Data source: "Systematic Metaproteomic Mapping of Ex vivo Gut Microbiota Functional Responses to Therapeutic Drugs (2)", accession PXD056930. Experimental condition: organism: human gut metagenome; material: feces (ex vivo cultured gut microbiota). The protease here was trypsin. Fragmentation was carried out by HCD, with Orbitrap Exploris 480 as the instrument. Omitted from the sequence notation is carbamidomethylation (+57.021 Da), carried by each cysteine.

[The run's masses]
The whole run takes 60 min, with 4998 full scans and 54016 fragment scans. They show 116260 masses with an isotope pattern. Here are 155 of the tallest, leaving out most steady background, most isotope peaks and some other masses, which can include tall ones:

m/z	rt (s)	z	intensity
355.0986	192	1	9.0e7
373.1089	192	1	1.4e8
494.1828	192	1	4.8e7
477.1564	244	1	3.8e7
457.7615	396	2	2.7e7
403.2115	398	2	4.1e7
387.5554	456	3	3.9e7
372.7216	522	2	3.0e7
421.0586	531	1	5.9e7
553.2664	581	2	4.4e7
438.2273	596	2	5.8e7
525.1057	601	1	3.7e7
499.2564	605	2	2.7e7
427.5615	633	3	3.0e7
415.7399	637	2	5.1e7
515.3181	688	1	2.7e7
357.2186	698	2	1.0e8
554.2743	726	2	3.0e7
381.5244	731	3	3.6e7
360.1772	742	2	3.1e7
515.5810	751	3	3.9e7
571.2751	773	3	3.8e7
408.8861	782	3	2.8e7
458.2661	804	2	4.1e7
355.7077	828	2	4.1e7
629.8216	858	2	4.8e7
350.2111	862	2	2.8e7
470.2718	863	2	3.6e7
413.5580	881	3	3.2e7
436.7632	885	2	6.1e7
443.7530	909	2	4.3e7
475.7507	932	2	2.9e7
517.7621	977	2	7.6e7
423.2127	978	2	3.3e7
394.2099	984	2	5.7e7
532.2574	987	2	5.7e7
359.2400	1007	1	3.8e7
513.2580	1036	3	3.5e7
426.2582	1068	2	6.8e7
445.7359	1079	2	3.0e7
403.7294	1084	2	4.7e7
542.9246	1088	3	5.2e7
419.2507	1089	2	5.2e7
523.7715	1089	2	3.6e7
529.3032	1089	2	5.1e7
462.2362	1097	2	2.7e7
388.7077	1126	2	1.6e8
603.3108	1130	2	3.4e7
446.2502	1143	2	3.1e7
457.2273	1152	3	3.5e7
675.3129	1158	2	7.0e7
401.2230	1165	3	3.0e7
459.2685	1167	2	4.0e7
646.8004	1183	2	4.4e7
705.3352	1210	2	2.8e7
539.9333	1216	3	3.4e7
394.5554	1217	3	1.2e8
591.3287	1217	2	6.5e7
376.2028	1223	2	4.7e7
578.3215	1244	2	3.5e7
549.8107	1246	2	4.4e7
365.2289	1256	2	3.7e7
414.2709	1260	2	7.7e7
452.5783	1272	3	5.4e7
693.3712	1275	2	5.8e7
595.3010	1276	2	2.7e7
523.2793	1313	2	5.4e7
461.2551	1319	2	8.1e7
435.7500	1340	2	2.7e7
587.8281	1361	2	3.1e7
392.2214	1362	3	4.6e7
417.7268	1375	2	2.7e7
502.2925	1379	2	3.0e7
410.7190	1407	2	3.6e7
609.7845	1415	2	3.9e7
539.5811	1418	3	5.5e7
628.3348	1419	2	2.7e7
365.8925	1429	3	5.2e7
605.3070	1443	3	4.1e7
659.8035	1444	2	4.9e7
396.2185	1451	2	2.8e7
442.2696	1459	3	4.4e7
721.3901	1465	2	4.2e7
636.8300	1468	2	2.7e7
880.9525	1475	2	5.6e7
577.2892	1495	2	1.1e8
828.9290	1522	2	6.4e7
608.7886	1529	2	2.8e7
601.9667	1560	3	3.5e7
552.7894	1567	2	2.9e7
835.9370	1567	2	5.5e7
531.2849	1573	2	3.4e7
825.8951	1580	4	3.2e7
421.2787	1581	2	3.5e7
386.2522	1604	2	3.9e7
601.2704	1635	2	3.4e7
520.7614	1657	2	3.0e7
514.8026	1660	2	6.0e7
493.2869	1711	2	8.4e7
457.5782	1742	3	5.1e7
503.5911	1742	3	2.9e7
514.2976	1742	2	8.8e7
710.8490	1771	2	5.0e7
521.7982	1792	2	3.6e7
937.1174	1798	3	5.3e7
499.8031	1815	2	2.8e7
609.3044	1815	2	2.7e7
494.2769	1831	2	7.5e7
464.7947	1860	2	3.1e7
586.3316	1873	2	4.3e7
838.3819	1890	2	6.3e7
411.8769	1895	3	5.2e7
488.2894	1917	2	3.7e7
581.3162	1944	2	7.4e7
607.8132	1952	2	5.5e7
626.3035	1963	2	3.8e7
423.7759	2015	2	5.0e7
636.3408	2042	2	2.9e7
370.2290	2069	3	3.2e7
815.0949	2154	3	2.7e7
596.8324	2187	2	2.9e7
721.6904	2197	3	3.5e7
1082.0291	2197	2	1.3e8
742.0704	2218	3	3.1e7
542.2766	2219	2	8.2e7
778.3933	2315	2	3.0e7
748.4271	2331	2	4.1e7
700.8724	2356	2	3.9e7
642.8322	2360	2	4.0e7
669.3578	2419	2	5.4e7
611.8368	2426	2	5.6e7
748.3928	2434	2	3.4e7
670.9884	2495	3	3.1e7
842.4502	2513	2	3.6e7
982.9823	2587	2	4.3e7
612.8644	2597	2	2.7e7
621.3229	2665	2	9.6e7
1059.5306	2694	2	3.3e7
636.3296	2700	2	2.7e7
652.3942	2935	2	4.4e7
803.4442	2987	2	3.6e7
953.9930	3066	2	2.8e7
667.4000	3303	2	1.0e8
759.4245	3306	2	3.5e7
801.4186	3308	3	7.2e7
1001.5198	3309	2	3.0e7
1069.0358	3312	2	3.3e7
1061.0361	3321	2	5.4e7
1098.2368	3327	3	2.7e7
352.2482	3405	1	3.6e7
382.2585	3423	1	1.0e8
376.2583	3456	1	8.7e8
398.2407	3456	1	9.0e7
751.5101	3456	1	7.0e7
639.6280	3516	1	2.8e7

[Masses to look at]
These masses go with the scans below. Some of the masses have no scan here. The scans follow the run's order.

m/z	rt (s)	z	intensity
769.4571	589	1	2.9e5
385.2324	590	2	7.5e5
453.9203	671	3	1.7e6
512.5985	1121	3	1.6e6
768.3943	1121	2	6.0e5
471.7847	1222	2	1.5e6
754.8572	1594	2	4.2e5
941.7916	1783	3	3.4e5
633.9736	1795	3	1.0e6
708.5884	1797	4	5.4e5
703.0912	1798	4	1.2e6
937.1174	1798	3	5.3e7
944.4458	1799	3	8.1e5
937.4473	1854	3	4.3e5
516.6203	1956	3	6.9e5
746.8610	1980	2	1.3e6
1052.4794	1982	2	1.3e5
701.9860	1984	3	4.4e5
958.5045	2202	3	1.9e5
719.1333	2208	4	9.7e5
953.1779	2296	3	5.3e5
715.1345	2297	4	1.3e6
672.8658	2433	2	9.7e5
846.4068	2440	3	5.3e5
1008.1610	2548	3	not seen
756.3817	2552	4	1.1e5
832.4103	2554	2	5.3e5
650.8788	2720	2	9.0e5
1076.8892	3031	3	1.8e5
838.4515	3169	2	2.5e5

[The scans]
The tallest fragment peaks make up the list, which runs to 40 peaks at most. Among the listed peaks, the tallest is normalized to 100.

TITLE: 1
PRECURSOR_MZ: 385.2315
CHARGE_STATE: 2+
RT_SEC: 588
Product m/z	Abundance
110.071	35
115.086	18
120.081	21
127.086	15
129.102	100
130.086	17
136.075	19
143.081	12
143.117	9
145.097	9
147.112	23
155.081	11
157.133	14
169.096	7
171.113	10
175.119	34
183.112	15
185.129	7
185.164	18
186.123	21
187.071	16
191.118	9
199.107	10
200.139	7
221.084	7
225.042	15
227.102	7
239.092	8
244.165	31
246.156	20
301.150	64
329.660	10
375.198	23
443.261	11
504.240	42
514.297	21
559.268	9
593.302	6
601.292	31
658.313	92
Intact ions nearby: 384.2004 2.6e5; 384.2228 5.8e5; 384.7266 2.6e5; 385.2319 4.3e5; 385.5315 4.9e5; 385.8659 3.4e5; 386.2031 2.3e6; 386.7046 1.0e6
Peptide: AAIAAGAPK
Confidence in the match: secure
Ion assignments: 115.086 a2+ | 129.102 y1-H2O+ | 130.086 y1-NH3+ | 143.081 b2+ | 147.112 y1+ | 244.165 y2+ | 443.261 y5+ | 514.297 y6+

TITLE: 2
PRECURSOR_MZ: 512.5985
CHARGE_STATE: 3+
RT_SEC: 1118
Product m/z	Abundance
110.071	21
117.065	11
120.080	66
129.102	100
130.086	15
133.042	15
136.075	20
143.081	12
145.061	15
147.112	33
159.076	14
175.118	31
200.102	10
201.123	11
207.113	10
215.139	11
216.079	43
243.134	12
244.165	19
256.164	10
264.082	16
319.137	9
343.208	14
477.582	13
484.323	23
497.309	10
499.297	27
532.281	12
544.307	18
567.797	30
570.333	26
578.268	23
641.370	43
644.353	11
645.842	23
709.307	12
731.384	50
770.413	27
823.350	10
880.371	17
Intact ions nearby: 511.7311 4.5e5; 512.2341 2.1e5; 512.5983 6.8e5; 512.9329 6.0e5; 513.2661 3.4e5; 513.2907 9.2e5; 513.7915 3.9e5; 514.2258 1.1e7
Peptide: SGTGVAFTRDPATGAK
Confidence in the match: probable
Ion assignments: 117.065 a2+ | 120.080 F immonium | 129.102 y1-H2O+ | 130.086 y1-NH3+ | 145.061 b2+ | 147.112 y1+ | 201.123 y2-NH3+ | 532.281 y10++ | 544.307 y6+ | 567.797 y11++ | 645.842 y13++
Likely also present: AALEAAGVPAR (2+, m/z 513.29): 143.081 b2+ | 175.118 y1+ | 256.164 b3+ | 343.208 y3+ | 499.297 y5+ | 570.333 y6+ | 641.370 y7+ | 770.413 y8+

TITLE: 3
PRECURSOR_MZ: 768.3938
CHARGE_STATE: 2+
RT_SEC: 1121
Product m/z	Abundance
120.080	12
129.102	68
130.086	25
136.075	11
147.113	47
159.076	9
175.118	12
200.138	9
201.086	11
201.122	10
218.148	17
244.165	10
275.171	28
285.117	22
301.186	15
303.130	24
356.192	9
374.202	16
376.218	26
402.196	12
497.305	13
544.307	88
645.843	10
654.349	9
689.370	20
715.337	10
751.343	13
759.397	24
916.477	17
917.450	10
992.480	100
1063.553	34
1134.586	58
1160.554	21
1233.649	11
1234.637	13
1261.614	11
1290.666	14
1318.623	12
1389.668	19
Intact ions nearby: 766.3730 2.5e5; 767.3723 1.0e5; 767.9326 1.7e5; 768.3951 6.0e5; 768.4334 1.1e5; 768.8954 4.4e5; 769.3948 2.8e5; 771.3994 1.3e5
Same neutral mass as scan 2, in a different charge state and at about the same time. Shared peaks include that scan's y1+, y6+ and y13++.
Peptide: SGTGVAFTRDPATGAK
Confidence in the match: secure
Ion assignments: 120.080 F immonium | 129.102 y1-H2O+ | 130.086 y1-NH3+ | 147.113 y1+ | 159.076 internal GT | 200.138 y2-H2O+ | 201.122 y2-NH3+ | 218.148 y2+ | 275.171 y3+ | 285.117 b4-H2O+ | 303.130 b4+ | 374.202 a5+ | 376.218 y4+ | 402.196 b5+ | 544.307 y6+ | 645.843 y13++ | 759.397 p-H2O++ | 916.477 y9+ | 992.480 b10+ | 1063.553 y10+ | 1134.586 y11+ | 1160.554 b12+ | 1233.649 y12+ | 1261.614 b13+ | 1290.666 y13+ | 1318.623 b14+ | 1389.668 b15+

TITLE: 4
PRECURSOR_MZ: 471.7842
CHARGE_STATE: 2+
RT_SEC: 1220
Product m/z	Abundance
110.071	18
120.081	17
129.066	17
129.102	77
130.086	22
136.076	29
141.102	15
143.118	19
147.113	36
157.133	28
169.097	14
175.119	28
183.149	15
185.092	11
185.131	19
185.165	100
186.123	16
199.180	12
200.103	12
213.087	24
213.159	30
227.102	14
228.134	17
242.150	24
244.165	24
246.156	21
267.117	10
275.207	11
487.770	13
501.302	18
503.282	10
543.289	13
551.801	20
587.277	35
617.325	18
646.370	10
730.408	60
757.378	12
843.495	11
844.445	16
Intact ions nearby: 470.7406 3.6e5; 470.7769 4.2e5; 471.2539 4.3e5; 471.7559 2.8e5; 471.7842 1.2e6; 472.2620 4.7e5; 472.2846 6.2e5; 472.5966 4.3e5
Peptide: VIINVQEK
Confidence in the match: secure
Ion assignments: 129.102 y1-H2O+ | 130.086 y1-NH3+ | 147.113 y1+ | 185.165 a2+ | 213.159 b2+ | 503.282 y4+ | 617.325 y5+ | 730.408 y6+ | 843.495 y7+

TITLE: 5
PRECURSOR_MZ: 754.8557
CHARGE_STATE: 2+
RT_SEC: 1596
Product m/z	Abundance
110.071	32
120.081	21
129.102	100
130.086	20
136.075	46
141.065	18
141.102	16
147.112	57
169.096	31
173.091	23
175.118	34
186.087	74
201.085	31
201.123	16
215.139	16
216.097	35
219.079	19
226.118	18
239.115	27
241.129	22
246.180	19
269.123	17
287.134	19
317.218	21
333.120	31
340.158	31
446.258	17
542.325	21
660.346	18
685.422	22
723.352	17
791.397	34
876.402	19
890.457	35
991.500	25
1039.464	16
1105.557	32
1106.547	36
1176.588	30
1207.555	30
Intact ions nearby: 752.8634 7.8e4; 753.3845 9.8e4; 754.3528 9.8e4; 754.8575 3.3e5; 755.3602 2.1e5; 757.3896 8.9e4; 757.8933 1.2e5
Peptide: GGAM[Oxidation]ANTVMDVEAVK
Confidence in the match: secure
Ion assignments: 129.102 y1-H2O+ | 130.086 y1-NH3+ | 147.112 y1+ | 186.087 b3+ | 246.180 y2+ | 269.123 b4-CH4SO+ | 287.134 internal ANT | 317.218 y3+ | 333.120 b4+ | 340.158 b5-CH4SO+ | 446.258 y4+ | 660.346 y6+ | 791.397 y7+ | 890.457 y8+ | 991.500 y9+ | 1105.557 y10+ | 1176.588 y11+

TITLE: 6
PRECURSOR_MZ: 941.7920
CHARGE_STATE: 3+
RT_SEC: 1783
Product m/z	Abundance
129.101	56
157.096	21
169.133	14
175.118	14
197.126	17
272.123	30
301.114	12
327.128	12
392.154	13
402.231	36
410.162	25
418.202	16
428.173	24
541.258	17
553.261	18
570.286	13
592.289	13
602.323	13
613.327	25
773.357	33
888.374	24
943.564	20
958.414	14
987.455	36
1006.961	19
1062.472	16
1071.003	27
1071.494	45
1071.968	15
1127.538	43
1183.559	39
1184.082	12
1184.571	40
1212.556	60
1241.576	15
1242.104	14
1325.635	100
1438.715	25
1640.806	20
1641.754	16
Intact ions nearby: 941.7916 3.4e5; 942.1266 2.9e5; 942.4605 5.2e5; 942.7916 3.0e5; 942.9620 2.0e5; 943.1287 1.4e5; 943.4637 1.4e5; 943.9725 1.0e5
Peptide: GVDANLIQTEGRGEAD[Methyl]PVVDCPNPSAK
Confidence in the match: outside chance
Close rivals: GVDANLIQTEGRGE[Methyl]ADPVVDCPNPSAK [outside chance]; GVDANLIQTE[Methyl]GRGEADPVVDCPNPSAK [outside chance]; GVDANLIQTEGR[Methyl]GEADPVVDCPNPSAK [outside chance]
Ion assignments, taking the likeliest candidate: 129.101 a2+ | 157.096 b2+ | 169.133 internal PV-CO | 197.126 internal PV | 272.123 b3+ | 301.114 internal DAN | 402.231 y4+ | 553.261 b6-NH3+ | 570.286 b6+ | 592.289 y11++ | 613.327 y6+ | 773.357 y7+ | 888.374 y8+ | 987.455 y9+ | 1006.961 y19++ | 1062.472 y20-NH3++ | 1071.003 y20++ | 1127.538 y21++ | 1183.559 y11+ | 1184.082 y22++ | 1184.571 y11+ iso1 | 1325.635 y25-NH3++ | 1640.806 b16+

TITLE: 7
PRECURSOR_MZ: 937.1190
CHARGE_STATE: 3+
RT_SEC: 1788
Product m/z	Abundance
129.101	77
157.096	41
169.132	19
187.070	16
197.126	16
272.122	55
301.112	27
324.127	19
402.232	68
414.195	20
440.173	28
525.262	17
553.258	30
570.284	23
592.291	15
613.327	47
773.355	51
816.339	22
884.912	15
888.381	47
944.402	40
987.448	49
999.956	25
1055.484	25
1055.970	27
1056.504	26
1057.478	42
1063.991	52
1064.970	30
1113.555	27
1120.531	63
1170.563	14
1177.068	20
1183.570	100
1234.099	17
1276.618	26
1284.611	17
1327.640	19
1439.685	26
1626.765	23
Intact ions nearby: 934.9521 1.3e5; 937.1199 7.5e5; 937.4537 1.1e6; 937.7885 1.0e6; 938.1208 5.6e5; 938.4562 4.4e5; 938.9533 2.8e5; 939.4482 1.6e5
Peptide: GVDANLIQTEGRGEADPVVDCPNPSAK
Confidence in the match: secure
Ion assignments: 129.101 a2+ | 157.096 b2+ | 169.132 internal PV-CO | 187.070 internal DA | 197.126 internal PV | 272.122 b3+ | 301.112 internal DAN | 402.232 y4+ | 414.195 internal DANL | 440.173 b5-NH3+ | 553.258 b6-NH3+ | 570.284 b6+ | 592.291 y11++ | 613.327 y6+ | 773.355 y7+ | 884.912 y17++ | 888.381 y8+ | 987.448 y9+ | 999.956 y19++ | 1063.991 y20++ | 1120.531 y21++ | 1177.068 y22++ | 1183.570 y11+ | 1234.099 y23++ | 1626.765 b16+

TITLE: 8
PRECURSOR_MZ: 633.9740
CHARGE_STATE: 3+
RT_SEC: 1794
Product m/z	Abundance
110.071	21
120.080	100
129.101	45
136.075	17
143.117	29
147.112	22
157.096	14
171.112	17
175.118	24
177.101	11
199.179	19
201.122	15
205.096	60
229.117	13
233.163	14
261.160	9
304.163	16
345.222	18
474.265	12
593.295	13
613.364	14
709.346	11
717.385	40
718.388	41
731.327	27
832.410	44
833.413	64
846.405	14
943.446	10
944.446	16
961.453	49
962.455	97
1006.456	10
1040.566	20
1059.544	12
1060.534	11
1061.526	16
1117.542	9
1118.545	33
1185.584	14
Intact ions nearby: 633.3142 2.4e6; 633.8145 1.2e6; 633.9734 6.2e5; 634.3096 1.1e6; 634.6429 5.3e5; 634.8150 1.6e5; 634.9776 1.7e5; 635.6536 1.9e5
Peptide: LGINDDSPELHAQDTFK
Confidence in the match: probable
Ion assignments: 110.071 H immonium | 120.080 F immonium | 129.101 y1-H2O+ | 143.117 a2+ | 147.112 y1+ | 171.112 b2+ | 593.295 y10++ | 709.346 y6+ | 846.405 y7+ | 1185.584 y10+
Likely also present: FGVEDGSVEGLR (2+, m/z 632.81): 175.118 y1+ | 205.096 b2+ | 304.163 b3+ | 345.222 y3+ | 474.265 y4+ | 717.385 y7+ | 832.410 y8+ | 961.453 y9+ | 1117.542 y11+

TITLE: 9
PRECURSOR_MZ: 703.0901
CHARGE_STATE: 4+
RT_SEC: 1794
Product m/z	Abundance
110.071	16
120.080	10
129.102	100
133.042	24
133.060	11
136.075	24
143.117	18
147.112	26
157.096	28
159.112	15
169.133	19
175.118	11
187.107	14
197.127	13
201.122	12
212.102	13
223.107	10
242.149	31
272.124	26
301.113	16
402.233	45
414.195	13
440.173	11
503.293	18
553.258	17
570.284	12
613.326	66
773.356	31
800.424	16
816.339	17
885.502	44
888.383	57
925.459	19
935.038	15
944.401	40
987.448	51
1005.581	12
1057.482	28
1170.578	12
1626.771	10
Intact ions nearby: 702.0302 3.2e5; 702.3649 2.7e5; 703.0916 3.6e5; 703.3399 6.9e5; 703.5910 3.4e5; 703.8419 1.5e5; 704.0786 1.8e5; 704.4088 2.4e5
Same neutral mass as scan 7, at another charge and at about the same time. Recurring here: that scan's b3+, b6+, b16+, y4+, y6+, y7+, y8+ and y9+.
Peptide: GVDANLIQTEGRGEADPVVDCPNPSAK
Confidence in the match: probable
Ion assignments: 129.102 a2+ | 133.042 C(cam) immonium | 147.112 y1+ | 157.096 b2+ | 169.133 internal PV-CO | 197.127 internal PV | 201.122 y2-NH3+ | 212.102 internal PN | 242.149 internal IQ | 272.124 b3+ | 301.113 internal DAN | 402.233 y4+ | 414.195 internal DANL | 440.173 b5-NH3+ | 553.258 b6-NH3+ | 570.284 b6+ | 613.326 y6+ | 773.356 y7+ | 888.383 y8+ | 987.448 y9+ | 1626.771 b16+

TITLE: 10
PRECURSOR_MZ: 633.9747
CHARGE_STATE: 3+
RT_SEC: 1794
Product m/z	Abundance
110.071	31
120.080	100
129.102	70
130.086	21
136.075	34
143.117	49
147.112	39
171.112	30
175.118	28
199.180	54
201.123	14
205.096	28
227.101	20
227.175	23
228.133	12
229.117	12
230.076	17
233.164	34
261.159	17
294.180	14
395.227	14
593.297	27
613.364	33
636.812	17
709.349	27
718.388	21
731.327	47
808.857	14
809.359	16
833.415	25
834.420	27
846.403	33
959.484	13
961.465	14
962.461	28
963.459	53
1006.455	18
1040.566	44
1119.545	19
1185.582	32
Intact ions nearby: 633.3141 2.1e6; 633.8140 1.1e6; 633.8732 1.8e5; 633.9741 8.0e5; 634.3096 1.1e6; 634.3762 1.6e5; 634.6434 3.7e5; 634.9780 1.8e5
The same precursor as scan 8 and at about the same time. Shared peaks include scan 8's b2+, y1+, y6+, y7+, y10+ and y10++.
Peptide: LGINDDSPELHAQDTFK
Confidence in the match: secure
Ion assignments: 110.071 H immonium | 120.080 F immonium | 129.102 y1-H2O+ | 130.086 y1-NH3+ | 143.117 a2+ | 147.112 y1+ | 171.112 b2+ | 294.180 y2+ | 395.227 y3+ | 593.297 y10++ | 636.812 y11++ | 709.349 y6+ | 808.857 y14++ | 809.359 y14++ iso1 | 846.403 y7+ | 959.484 y8+ | 1185.582 y10+

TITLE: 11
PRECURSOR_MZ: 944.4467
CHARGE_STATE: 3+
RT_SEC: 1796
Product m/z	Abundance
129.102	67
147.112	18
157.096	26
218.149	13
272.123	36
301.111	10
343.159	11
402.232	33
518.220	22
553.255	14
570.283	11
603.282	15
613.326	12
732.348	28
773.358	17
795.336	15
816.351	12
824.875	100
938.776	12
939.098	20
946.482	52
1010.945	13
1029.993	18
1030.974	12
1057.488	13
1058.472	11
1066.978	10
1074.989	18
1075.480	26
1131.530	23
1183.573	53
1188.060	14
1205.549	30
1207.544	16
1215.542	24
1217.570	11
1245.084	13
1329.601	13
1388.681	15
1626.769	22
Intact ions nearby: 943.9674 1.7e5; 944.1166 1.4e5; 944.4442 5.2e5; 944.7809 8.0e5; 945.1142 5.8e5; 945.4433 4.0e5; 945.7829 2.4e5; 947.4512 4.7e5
Relative to scan 7, the neutral mass is about 21.98 Da heavier. Recurring here: that scan's b2+, b3+, b6+, y4+, y6+, y7+ and y11+. Shifted by that mass, divided by the ion's charge: scan 7's y19++ to 1010.945, y21++ to 1131.530, y22++ to 1188.060, y23++ to 1245.084.
Peptide: GVDANLIQTEGRGEADPVVDCPNPSAK and a sodium ion in place of a proton (+21.982 Da), position not fixed by the fragments
Confidence in the match: probable
Ion assignments: 129.102 a2+ | 147.112 y1+ | 157.096 b2+ | 218.149 y2+ | 272.123 b3+ | 301.111 internal DAN | 343.159 b4+ | 402.232 y4+ | 553.255 b6-NH3+ | 570.283 b6+ | 613.326 y6+ | 773.358 y7+ | 824.875 b16++ | 1010.945 y19++ | 1029.993 b20++ | 1131.530 y21++ | 1183.573 y11+ | 1188.060 y22++ | 1215.542 b23++ | 1245.084 y23++ | 1329.601 y25-NH3++

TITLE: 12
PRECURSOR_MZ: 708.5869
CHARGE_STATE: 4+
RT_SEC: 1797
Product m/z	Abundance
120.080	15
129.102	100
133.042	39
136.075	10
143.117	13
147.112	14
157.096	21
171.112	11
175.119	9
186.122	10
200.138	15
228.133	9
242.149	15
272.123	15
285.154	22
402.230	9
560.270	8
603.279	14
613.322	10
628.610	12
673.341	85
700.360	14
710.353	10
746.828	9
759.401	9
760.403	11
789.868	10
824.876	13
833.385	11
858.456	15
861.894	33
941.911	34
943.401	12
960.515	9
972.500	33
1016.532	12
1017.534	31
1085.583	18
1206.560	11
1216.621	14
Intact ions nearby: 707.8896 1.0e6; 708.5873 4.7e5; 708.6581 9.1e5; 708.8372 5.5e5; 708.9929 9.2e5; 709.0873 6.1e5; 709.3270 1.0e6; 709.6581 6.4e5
Peptide: GVDANLIQTEGRGEADPVVDCPNPSAK + a sodium ion in place of a proton (+21.982 Da) (site open)
Confidence in the match: uncertain
Ion assignments: 129.102 a2+ | 133.042 C(cam) immonium | 147.112 y1+ | 157.096 b2+ | 200.138 y2-H2O+ | 272.123 b3+ | 402.230 y4+ | 603.279 y11++ | 613.322 y6+

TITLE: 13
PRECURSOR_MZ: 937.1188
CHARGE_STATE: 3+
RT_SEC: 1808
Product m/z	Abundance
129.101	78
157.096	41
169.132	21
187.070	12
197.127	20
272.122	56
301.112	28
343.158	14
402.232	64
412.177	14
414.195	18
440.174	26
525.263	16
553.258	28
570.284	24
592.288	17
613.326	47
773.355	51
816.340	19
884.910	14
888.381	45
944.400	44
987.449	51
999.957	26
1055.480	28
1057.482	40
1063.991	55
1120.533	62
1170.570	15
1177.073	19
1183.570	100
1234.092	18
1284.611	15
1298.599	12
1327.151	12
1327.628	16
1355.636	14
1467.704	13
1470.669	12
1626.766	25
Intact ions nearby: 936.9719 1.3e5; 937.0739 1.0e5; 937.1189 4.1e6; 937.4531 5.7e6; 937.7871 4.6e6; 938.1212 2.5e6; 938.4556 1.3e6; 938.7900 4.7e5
The same precursor as scan 7 and at about the same time. Shared peaks include scan 7's y11+, y11++, y17++, y19++, y20++, y21++, y22++ and y23++.
Peptide: GVDANLIQTEGRGEADPVVDCPNPSAK
Confidence in the match: secure
Ion assignments: 129.101 a2+ | 157.096 b2+ | 169.132 internal PV-CO | 187.070 internal DA | 197.127 internal PV | 272.122 b3+ | 301.112 internal DAN | 343.158 b4+ | 402.232 y4+ | 414.195 internal DANL | 440.174 b5-NH3+ | 553.258 b6-NH3+ | 570.284 b6+ | 592.288 y11++ | 613.326 y6+ | 773.355 y7+ | 884.910 y17++ | 888.381 y8+ | 987.449 y9+ | 999.957 y19++ | 1055.480 y20-NH3++ | 1063.991 y20++ | 1120.533 y21++ | 1177.073 y22++ | 1183.570 y11+ | 1234.092 y23++ | 1298.599 y12+ | 1626.766 b16+

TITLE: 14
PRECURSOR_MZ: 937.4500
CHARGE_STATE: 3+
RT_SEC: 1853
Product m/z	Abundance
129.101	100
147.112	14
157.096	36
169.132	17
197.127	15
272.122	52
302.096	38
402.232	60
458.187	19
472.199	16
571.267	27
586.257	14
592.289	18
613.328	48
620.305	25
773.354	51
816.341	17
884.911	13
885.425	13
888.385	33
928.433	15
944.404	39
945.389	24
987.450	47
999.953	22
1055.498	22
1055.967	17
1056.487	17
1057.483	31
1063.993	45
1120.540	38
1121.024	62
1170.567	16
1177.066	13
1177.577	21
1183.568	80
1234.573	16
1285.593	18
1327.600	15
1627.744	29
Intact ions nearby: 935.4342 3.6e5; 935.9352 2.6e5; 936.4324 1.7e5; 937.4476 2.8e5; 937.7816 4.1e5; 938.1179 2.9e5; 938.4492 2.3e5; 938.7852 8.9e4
Against scan 7, this peptide measures about 0.99 Da heavier. The peaks in common include that scan's y8+, y9+, y11+, y11++, y17++, y19++, y20++ and y22++. Moved by the same mass, divided by the ion's charge: scan 7's b6+ to 571.267, b16+ to 1627.744, y23++ to 1234.573.
Peptide: GVDAN[Deamidated]LIQTEGRGEADPVVDCPNPSAK
Confidence in the match: secure
Ion assignments: 129.101 a2+ | 147.112 y1+ | 157.096 b2+ | 169.132 internal PV-CO | 197.127 internal PV | 272.122 b3+ | 302.096 internal DAN[Deamidated] | 402.232 y4+ | 458.187 b5+ | 571.267 b6+ | 592.289 y11++ | 613.328 y6+ | 773.354 y7+ | 884.911 y17++ | 888.385 y8+ | 987.450 y9+ | 999.953 y19++ | 1063.993 y20++ | 1177.066 y22++ | 1177.577 y22++ iso1 | 1183.568 y11+ | 1234.573 y23++ | 1327.600 y25++ | 1627.744 b16+

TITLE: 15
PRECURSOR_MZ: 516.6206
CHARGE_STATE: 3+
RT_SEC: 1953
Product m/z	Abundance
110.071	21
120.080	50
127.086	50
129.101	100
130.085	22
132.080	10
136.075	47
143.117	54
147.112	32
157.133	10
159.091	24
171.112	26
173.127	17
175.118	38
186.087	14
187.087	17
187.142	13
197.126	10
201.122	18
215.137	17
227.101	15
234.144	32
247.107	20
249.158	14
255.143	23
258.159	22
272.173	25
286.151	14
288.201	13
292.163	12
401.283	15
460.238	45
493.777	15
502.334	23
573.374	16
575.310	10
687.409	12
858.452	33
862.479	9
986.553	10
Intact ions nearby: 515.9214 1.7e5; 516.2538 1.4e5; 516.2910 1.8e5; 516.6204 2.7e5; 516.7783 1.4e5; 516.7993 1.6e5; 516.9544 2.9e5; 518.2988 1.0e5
Peptide: VWIYKGEVLPESK
Confidence in the match: secure
Ion assignments: 129.101 y1-H2O+ | 130.085 y1-NH3+ | 136.075 Y immonium | 147.112 y1+ | 159.091 W immonium | 234.144 y2+ | 258.159 a2+ | 286.151 b2+ | 460.238 y4+ | 493.777 y9++ | 575.310 y10++ | 858.452 y8+ | 986.553 y9+

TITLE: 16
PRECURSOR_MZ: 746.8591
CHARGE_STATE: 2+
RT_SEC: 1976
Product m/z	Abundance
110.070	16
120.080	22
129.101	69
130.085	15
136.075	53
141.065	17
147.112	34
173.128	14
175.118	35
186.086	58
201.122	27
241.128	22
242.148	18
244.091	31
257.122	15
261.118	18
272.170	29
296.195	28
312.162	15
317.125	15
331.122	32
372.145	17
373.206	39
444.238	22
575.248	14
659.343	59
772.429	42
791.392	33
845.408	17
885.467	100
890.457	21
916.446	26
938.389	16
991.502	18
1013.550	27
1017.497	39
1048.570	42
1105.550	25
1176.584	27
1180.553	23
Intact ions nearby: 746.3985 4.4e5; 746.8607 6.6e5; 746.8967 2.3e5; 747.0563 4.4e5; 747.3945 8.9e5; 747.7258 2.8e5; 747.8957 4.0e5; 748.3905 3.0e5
Against scan 5, this peptide measures about 15.99 Da lighter. Shared peaks include that scan's b3+, y1+, y7+, y8+, y9+, y10+ and y11+. Moved by the same mass: that scan's b4+ to 317.125.
Peptide: GGAMANTVMDVEAVK
Confidence in the match: secure
Ion assignments: 129.101 y1-H2O+ | 130.085 y1-NH3+ | 147.112 y1+ | 186.086 b3+ | 317.125 b4+ | 791.392 y7+ | 890.457 y8+ | 991.502 y9+ | 1105.550 y10+ | 1176.584 y11+

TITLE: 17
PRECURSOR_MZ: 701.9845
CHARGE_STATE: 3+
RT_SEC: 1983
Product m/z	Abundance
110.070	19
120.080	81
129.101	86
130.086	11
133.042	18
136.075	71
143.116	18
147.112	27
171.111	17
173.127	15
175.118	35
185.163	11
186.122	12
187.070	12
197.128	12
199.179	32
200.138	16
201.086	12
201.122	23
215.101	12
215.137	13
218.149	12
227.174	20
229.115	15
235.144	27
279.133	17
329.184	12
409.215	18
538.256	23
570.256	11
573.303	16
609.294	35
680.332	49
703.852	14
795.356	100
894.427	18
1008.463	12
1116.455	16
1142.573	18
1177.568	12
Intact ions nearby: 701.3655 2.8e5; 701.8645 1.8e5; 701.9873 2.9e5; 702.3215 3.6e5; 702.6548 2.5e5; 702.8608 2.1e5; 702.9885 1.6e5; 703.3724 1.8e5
Peptide: AKEMIFTCDNVDAAEAYR
Confidence in the match: secure
Ion assignments: 120.080 F immonium | 133.042 C(cam) immonium | 136.075 Y immonium | 175.118 y1+ | 187.070 internal DA | 200.138 b2+ | 201.086 internal AE | 215.101 internal VD | 329.184 b3+ | 409.215 y3+ | 538.256 y4+ | 573.303 b5+ | 609.294 y5+ | 680.332 y6+ | 795.356 y7+ | 894.427 y8+ | 1008.463 y9+

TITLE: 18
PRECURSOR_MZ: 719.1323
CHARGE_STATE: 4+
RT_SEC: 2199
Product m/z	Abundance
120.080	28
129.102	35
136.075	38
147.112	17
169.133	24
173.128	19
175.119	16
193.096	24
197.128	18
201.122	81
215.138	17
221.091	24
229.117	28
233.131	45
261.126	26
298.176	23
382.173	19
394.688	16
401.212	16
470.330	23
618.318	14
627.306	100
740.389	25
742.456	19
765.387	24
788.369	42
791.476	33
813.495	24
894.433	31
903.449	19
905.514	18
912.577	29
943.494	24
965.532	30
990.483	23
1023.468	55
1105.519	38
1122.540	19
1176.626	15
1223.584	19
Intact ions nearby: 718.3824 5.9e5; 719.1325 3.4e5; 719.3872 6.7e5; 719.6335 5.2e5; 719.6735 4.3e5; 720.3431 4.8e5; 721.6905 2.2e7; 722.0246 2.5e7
Peptide: M[Oxidation]LEAAGQQVPEDKVTLEINPSHPLLK
Confidence in the match: uncertain
Ion assignments: 129.102 y1-H2O+ | 147.112 y1+ | 197.128 b2-CH4SO+ | 233.131 a2+ | 261.126 b2+ | 470.330 y4+ | 791.476 y7+ | 905.514 y8+ | 965.532 y17++

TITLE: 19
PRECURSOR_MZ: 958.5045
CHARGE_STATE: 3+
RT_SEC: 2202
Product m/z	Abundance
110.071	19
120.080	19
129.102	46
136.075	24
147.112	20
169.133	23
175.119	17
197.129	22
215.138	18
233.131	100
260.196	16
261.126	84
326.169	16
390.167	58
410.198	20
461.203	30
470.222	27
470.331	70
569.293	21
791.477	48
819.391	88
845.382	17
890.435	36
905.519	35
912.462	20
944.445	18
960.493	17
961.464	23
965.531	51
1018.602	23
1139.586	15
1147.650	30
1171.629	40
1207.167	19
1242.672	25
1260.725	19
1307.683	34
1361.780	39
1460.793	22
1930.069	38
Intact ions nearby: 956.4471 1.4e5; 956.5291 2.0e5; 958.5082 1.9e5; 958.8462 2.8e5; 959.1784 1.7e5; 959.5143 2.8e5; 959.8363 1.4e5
Peptide: M[Oxidation]LEAAGQQVPEDKVTLEINPSHPLLK
Confidence in the match: secure
Ion assignments: 110.071 H immonium | 129.102 y1-H2O+ | 147.112 y1+ | 197.129 b2-CH4SO+ | 215.138 internal TL | 233.131 a2+ | 260.196 y2+ | 261.126 b2+ | 326.169 b3-CH4SO+ | 390.167 b3+ | 461.203 b4+ | 470.222 internal PEDK | 470.331 y4+ | 569.293 internal PEDKV | 791.477 y7+ | 845.382 b8+ | 905.519 y8+ | 944.445 b9+ | 965.531 y17++ | 1018.602 y9+ | 1147.650 y10+ | 1171.629 y21++ | 1207.167 y22++ | 1242.672 y23++ | 1260.725 y11+ | 1361.780 y12+ | 1930.069 y17+

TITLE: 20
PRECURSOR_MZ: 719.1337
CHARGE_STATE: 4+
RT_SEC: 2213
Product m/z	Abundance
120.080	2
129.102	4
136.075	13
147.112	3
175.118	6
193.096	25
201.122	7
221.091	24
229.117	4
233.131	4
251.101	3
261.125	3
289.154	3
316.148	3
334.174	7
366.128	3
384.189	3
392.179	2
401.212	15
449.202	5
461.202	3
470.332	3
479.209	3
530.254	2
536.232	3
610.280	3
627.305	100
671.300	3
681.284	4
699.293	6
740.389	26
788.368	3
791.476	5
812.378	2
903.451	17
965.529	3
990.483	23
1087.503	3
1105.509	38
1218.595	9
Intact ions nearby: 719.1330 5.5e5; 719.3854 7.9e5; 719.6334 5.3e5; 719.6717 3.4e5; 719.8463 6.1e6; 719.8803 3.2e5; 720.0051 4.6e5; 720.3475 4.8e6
The same neutral mass as scan 19, in a different charge state and at about the same time. Recurring here: scan 19's b2+, b4+, y1+, y4+, y7+ and y17++.
Peptide: M[Oxidation]LEAAGQQVPEDKVTLEINPSHPLLK
Confidence in the match: uncertain
Ion assignments: 129.102 y1-H2O+ | 147.112 y1+ | 233.131 a2+ | 261.125 b2+ | 461.202 b4+ | 470.332 y4+ | 791.476 y7+ | 965.529 y17++

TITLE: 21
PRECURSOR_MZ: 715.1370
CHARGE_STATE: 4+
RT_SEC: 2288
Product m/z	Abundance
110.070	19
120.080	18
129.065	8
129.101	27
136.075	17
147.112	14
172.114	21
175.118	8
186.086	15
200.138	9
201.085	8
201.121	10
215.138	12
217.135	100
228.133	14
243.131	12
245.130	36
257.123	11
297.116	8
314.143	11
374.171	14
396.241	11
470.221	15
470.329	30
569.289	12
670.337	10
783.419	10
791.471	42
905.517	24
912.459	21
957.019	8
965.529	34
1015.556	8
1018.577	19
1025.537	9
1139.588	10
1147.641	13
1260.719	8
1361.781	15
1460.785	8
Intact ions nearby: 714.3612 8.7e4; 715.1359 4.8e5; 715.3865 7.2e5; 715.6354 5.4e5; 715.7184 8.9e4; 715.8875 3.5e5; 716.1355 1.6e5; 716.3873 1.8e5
Relative to scan 19, this peptide measures about 15.97 Da lighter. Shared peaks include that scan's y1+, y4+, y7+, y8+, y10+, y11+, y12+ and y17++.
Peptide: MLEAAGQQVPEDKVTLEINPSHPLLK
Confidence in the match: probable
Ion assignments: 110.070 H immonium | 129.065 internal AG | 129.101 y1-H2O+ | 147.112 y1+ | 186.086 internal GQ | 200.138 internal QV-CO | 201.085 internal EA | 201.121 internal VT | 215.138 internal TL | 217.135 a2+ | 228.133 internal QV | 243.131 internal LE | 245.130 b2+ | 257.123 internal QQ | 314.143 internal GQQ | 374.171 b3+ | 396.241 y7++ | 470.221 internal PEDK | 470.329 y4+ | 569.289 internal PEDKV | 670.337 internal PEDKVT | 791.471 y7+ | 905.517 y8+ | 957.019 y17-NH3++ | 965.529 y17++ | 1147.641 y10+ | 1260.719 y11+ | 1361.781 y12+

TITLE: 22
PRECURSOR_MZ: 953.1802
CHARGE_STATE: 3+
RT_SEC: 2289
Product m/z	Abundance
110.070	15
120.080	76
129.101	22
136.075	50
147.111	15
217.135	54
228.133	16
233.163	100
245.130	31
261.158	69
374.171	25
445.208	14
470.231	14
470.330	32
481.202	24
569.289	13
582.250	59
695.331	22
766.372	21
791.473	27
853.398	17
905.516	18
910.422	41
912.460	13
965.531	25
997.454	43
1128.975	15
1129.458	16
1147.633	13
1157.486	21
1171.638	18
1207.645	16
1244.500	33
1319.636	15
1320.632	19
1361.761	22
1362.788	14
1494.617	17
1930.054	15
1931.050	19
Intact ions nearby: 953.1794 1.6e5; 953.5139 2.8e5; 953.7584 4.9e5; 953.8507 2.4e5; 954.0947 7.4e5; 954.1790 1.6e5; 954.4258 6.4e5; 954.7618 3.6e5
Same neutral mass as scan 21, at another charge and at about the same time. Shared peaks include scan 21's b3+, y1+, y4+, y7+, y8+, y10+, y12+ and y17++.
Peptide: MLEAAGQQVPEDKVTLEINPSHPLLK
Confidence in the match: probable
Ion assignments: 110.070 H immonium | 129.101 y1-H2O+ | 147.111 y1+ | 217.135 a2+ | 245.130 b2+ | 374.171 b3+ | 445.208 b4+ | 470.330 y4+ | 569.289 internal PEDKV | 791.473 y7+ | 905.516 y8+ | 965.531 y17++ | 1147.633 y10+ | 1171.638 y21++ | 1361.761 y12+ | 1930.054 y17+ | 1931.050 y17+ iso1
Likely also present: FLLDNPYTHTYSYSCSGSAITCSSK (3+, m/z 953.76): 261.158 b2+ | 481.202 y4+ | 582.250 y5+ | 695.331 y6+ | 766.372 y7+ | 853.398 y8+ | 910.422 y9+ | 997.454 y10+ | 1157.486 y11+ | 1494.617 y14+

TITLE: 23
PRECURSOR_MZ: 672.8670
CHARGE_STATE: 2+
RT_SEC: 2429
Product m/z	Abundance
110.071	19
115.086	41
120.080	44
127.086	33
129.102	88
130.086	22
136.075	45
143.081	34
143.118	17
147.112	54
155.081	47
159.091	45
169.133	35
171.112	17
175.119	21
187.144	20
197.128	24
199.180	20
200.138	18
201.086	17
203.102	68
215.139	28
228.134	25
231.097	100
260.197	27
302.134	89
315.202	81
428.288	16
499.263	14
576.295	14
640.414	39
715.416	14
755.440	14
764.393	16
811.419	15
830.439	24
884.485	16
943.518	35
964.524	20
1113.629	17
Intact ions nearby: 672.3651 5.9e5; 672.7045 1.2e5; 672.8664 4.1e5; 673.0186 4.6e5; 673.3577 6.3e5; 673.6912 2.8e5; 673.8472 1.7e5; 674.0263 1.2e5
Peptide: TEAVIDWTLPAK with an M+1 precursor
Confidence in the match: secure
Ion assignments: 129.102 y1-H2O+ | 130.086 y1-NH3+ | 143.118 internal AV-CO | 147.112 y1+ | 159.091 W immonium | 171.112 internal AV | 187.144 internal TL-CO | 197.128 internal TL-H2O | 200.138 y2-H2O+ | 201.086 internal EA | 203.102 a2+ | 215.139 internal TL | 231.097 b2+ | 302.134 b3+ | 315.202 y3+ | 428.288 y4+ | 715.416 y6+ | 830.439 y7+ | 943.518 y8+ | 1113.629 y10+

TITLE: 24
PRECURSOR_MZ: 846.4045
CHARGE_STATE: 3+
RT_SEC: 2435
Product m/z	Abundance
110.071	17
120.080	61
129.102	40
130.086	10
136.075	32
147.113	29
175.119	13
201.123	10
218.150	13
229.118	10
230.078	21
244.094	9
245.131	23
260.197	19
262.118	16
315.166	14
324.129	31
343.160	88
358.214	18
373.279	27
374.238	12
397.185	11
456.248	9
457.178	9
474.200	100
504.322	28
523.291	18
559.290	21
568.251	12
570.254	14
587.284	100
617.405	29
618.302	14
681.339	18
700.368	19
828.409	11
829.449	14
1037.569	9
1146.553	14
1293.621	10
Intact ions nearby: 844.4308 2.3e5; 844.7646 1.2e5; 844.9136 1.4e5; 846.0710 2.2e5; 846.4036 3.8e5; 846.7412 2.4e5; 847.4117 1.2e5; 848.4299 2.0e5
Peptide: FNEM[Oxidation]VETEGGLEFADQHVIGVAK with an M+1 precursor
Confidence in the match: uncertain
Ion assignments: 110.071 H immonium | 120.080 F immonium | 129.102 y1-H2O+ | 130.086 y1-NH3+ | 147.113 y1+ | 201.123 y2-NH3+ | 218.150 y2+ | 262.118 b2+ | 374.238 y4+ | 474.200 b4-CH4SO+ | 1037.569 y10+

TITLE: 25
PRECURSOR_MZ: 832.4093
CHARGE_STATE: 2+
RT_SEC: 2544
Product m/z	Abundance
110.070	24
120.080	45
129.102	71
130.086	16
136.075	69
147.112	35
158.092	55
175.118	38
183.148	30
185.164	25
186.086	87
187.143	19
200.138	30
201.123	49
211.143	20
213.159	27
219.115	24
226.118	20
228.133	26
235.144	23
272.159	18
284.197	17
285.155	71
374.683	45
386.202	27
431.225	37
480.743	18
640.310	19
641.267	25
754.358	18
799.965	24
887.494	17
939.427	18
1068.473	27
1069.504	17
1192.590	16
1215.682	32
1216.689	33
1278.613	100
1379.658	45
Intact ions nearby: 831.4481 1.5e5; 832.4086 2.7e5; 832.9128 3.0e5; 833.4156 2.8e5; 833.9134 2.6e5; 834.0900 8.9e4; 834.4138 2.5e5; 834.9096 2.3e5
Peptide: NAVTPIENALSDYEK
Confidence in the match: secure
Ion assignments: 129.102 y1-H2O+ | 130.086 y1-NH3+ | 136.075 Y immonium | 147.112 y1+ | 158.092 a2+ | 183.148 internal PI-CO | 186.086 b2+ | 201.123 internal VT | 211.143 internal PI | 272.159 internal AVT | 285.155 b3+ | 386.202 b4+ | 641.267 y5+ | 754.358 y6+ | 939.427 y8+ | 1068.473 y9+ | 1278.613 y11+ | 1379.658 y12+

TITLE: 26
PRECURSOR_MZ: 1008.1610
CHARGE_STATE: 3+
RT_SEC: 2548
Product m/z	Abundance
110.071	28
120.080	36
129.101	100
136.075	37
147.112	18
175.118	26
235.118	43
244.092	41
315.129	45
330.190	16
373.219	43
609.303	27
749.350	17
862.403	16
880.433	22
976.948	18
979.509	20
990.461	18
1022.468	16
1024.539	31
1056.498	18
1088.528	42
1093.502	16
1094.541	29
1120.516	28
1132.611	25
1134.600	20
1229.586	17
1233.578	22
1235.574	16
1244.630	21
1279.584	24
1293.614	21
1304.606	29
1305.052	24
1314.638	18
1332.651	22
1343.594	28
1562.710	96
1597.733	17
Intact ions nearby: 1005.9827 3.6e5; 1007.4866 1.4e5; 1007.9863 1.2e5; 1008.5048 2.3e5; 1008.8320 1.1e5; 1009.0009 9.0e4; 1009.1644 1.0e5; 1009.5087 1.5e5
Peptide: HPIGCPSIEEIVKPGDTVAFICNDPTR
Confidence in the match: probable
Ion assignments: 110.071 H immonium | 120.080 F immonium | 175.118 y1+ | 235.118 b2+ | 330.190 b3-H2O+ | 373.219 y3+ | 1022.468 y8+ | 1093.502 y9+ | 1120.516 b10+ | 1233.578 b11+ | 1293.614 y11+ | 1314.638 b12-H2O+ | 1332.651 b12+ | 1562.710 y14+

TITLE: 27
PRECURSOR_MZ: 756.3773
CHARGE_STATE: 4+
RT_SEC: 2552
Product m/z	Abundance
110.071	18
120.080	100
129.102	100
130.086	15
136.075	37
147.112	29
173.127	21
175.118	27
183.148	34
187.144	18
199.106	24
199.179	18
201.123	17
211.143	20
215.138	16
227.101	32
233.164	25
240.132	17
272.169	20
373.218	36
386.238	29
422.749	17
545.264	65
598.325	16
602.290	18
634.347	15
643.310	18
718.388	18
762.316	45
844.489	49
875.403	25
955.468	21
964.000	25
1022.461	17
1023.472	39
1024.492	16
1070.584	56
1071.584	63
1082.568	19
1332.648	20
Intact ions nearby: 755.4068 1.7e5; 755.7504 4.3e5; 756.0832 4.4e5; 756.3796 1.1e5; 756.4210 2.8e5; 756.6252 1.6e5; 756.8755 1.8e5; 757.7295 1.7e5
Same neutral mass as scan 26, at another charge and at about the same time. Recurring here: that scan's b12+, y1+, y3+ and y8+.
Peptide: HPIGCPSIEEIVKPGDTVAFICNDPTR
Confidence in the match: probable
Ion assignments: 110.071 H immonium | 120.080 F immonium | 175.118 y1+ | 373.218 y3+ | 602.290 y5+ | 762.316 y6+ | 875.403 y7+ | 1022.461 y8+ | 1332.648 b12+
Likely also present: LPEGLQMGQKLPEPIFTPAAK (3+, m/z 755.75): 147.112 y1+ | 211.143 b2+ | 386.238 y4+ | 844.489 y8+ | 1070.584 y10+ | 1082.568 b10+

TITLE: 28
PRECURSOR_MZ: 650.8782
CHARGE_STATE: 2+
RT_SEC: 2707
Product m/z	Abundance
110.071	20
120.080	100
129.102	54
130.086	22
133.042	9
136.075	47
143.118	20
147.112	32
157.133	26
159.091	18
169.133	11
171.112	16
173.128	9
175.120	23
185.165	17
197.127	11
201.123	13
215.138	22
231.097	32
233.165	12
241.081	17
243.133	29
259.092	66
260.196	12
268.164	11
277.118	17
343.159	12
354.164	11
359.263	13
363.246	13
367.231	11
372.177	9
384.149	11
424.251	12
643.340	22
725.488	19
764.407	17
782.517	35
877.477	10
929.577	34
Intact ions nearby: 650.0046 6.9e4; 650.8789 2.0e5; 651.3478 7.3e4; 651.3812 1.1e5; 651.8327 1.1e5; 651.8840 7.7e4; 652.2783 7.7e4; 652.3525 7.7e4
Peptide: EEIFGPVAVVIK
Confidence in the match: secure
Ion assignments: 120.080 F immonium | 129.102 y1-H2O+ | 130.086 y1-NH3+ | 143.118 internal VA-CO | 147.112 y1+ | 169.133 internal PV-CO | 171.112 internal VA | 197.127 internal PV | 215.138 internal EI-CO | 231.097 a2+ | 241.081 b2-H2O+ | 243.133 internal EI | 259.092 b2+ | 260.196 y2+ | 268.164 internal PVA | 354.164 b3-H2O+ | 359.263 y3+ | 363.246 y7++ | 367.231 internal PVAV | 372.177 b3+ | 725.488 y7+ | 782.517 y8+ | 929.577 y9+

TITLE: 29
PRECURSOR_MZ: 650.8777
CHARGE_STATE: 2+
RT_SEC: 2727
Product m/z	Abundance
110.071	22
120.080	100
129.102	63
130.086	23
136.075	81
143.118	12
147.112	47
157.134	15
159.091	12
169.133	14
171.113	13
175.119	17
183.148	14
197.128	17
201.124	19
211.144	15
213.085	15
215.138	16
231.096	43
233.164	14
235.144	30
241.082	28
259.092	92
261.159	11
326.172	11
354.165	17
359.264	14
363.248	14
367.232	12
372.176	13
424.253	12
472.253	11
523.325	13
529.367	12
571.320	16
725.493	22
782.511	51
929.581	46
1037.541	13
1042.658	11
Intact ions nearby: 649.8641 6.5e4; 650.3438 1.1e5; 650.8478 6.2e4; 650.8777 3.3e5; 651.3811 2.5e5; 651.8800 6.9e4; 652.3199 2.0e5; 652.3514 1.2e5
The same precursor as scan 28 and at about the same time. The peaks in common include that scan's b2+, b3+, y1+, y3+, y7+, y7++, y8+ and y9+.
Peptide: EEIFGPVAVVIK
Confidence in the match: secure
Ion assignments: 120.080 F immonium | 129.102 y1-H2O+ | 130.086 y1-NH3+ | 143.118 internal VA-CO | 147.112 y1+ | 169.133 internal PV-CO | 171.113 internal VA | 197.128 internal PV | 231.096 a2+ | 233.164 internal IF-CO | 241.082 b2-H2O+ | 259.092 b2+ | 261.159 internal IF | 354.165 b3-H2O+ | 359.264 y3+ | 363.248 y7++ | 367.232 internal PVAV | 372.176 b3+ | 529.367 y5+ | 725.493 y7+ | 782.511 y8+ | 929.581 y9+ | 1042.658 y10+

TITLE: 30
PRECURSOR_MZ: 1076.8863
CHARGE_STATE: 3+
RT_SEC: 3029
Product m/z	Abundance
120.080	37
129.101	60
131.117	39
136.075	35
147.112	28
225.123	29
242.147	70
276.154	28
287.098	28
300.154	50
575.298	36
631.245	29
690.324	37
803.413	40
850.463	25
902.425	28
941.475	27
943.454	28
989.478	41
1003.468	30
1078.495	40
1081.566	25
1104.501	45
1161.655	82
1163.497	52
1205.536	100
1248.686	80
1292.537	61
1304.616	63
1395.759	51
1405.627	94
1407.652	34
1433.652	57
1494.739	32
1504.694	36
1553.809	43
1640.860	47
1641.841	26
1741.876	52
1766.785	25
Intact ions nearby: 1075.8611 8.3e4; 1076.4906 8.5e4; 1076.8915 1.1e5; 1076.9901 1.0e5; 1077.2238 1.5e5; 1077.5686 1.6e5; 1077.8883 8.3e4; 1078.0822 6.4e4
Peptide: IQSSLVLEQIAKEENIEVTDADIDAEVEK
Confidence in the match: probable
Ion assignments: 129.101 y1-H2O+ | 147.112 y1+ | 225.123 b2-NH3+ | 242.147 b2+ | 276.154 y2+ | 300.154 internal ADI | 575.298 y5+ | 690.324 y6+ | 803.413 y7+ | 989.478 y9+ | 1104.501 y10+ | 1205.536 y11+ | 1304.616 y12+ | 1433.652 y13+

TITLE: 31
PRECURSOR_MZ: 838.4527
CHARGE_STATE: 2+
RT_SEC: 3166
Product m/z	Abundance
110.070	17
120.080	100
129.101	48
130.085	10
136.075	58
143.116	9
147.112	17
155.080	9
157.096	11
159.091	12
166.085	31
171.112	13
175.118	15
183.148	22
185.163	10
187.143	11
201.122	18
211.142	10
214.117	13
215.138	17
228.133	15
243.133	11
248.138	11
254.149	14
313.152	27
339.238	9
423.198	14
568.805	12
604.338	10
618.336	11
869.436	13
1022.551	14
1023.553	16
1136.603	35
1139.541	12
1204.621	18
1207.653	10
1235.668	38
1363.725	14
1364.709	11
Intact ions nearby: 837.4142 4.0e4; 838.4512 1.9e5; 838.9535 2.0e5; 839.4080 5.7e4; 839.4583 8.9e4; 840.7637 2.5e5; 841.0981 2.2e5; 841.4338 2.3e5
Peptide: LPGVKPEGLMGGVQFF
Confidence in the match: favoured
Ion assignments: 120.080 F immonium | 129.101 internal GV-CO | 143.116 internal GL-CO | 155.080 internal PG | 157.096 internal GV | 166.085 y1+ | 171.112 internal GL | 183.148 a2+ | 211.142 b2+ | 214.117 internal GGV | 228.133 internal VQ | 254.149 internal PGV | 313.152 y2+ | 423.198 y3-H2O+ | 568.805 b12++ | 618.336 b13++ | 1022.551 b10+ | 1023.553 b10+ iso1 | 1136.603 b12+ | 1235.668 b13+ | 1363.725 b14+

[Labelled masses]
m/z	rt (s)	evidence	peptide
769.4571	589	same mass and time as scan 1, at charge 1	AAIAAGAPK
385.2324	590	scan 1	AAIAAGAPK
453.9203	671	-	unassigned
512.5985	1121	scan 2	SGTGVAFTRDPATGAK
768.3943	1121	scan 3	SGTGVAFTRDPATGAK
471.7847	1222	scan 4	VIINVQEK
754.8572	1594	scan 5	GGAM[Oxidation]ANTVMDVEAVK
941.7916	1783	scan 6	GVDANLIQTEGRGEAD[Methyl]PVVDCPNPSAK (only a guess)
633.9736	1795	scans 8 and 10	LGINDDSPELHAQDTFK
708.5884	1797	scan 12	GVDANLIQTEGRGEADPVVDCPNPSAK with a sodium ion in place of a proton (+21.982 Da); the site is not settled (only a guess)
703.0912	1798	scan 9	GVDANLIQTEGRGEADPVVDCPNPSAK
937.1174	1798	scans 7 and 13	GVDANLIQTEGRGEADPVVDCPNPSAK
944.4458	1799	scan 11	GVDANLIQTEGRGEADPVVDCPNPSAK, carrying a sodium ion in place of a proton (+21.982 Da) at an undetermined site
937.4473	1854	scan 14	GVDAN[Deamidated]LIQTEGRGEADPVVDCPNPSAK
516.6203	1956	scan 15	VWIYKGEVLPESK
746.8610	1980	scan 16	GGAMANTVMDVEAVK
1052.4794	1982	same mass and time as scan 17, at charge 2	AKEMIFTCDNVDAAEAYR
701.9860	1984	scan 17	AKEMIFTCDNVDAAEAYR
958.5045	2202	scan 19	M[Oxidation]LEAAGQQVPEDKVTLEINPSHPLLK
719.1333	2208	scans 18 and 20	M[Oxidation]LEAAGQQVPEDKVTLEINPSHPLLK (uncertain)
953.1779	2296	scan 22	MLEAAGQQVPEDKVTLEINPSHPLLK
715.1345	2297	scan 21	MLEAAGQQVPEDKVTLEINPSHPLLK
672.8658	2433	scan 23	TEAVIDWTLPAK with an M+1 precursor
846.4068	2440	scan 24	FNEM[Oxidation]VETEGGLEFADQHVIGVAK with an M+1 precursor (uncertain)
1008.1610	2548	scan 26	HPIGCPSIEEIVKPGDTVAFICNDPTR
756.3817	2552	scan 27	HPIGCPSIEEIVKPGDTVAFICNDPTR
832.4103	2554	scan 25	NAVTPIENALSDYEK
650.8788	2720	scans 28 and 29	EEIFGPVAVVIK
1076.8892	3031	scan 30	IQSSLVLEQIAKEENIEVTDADIDAEVEK
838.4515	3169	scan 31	LPGVKPEGLMGGVQFF (uncertain)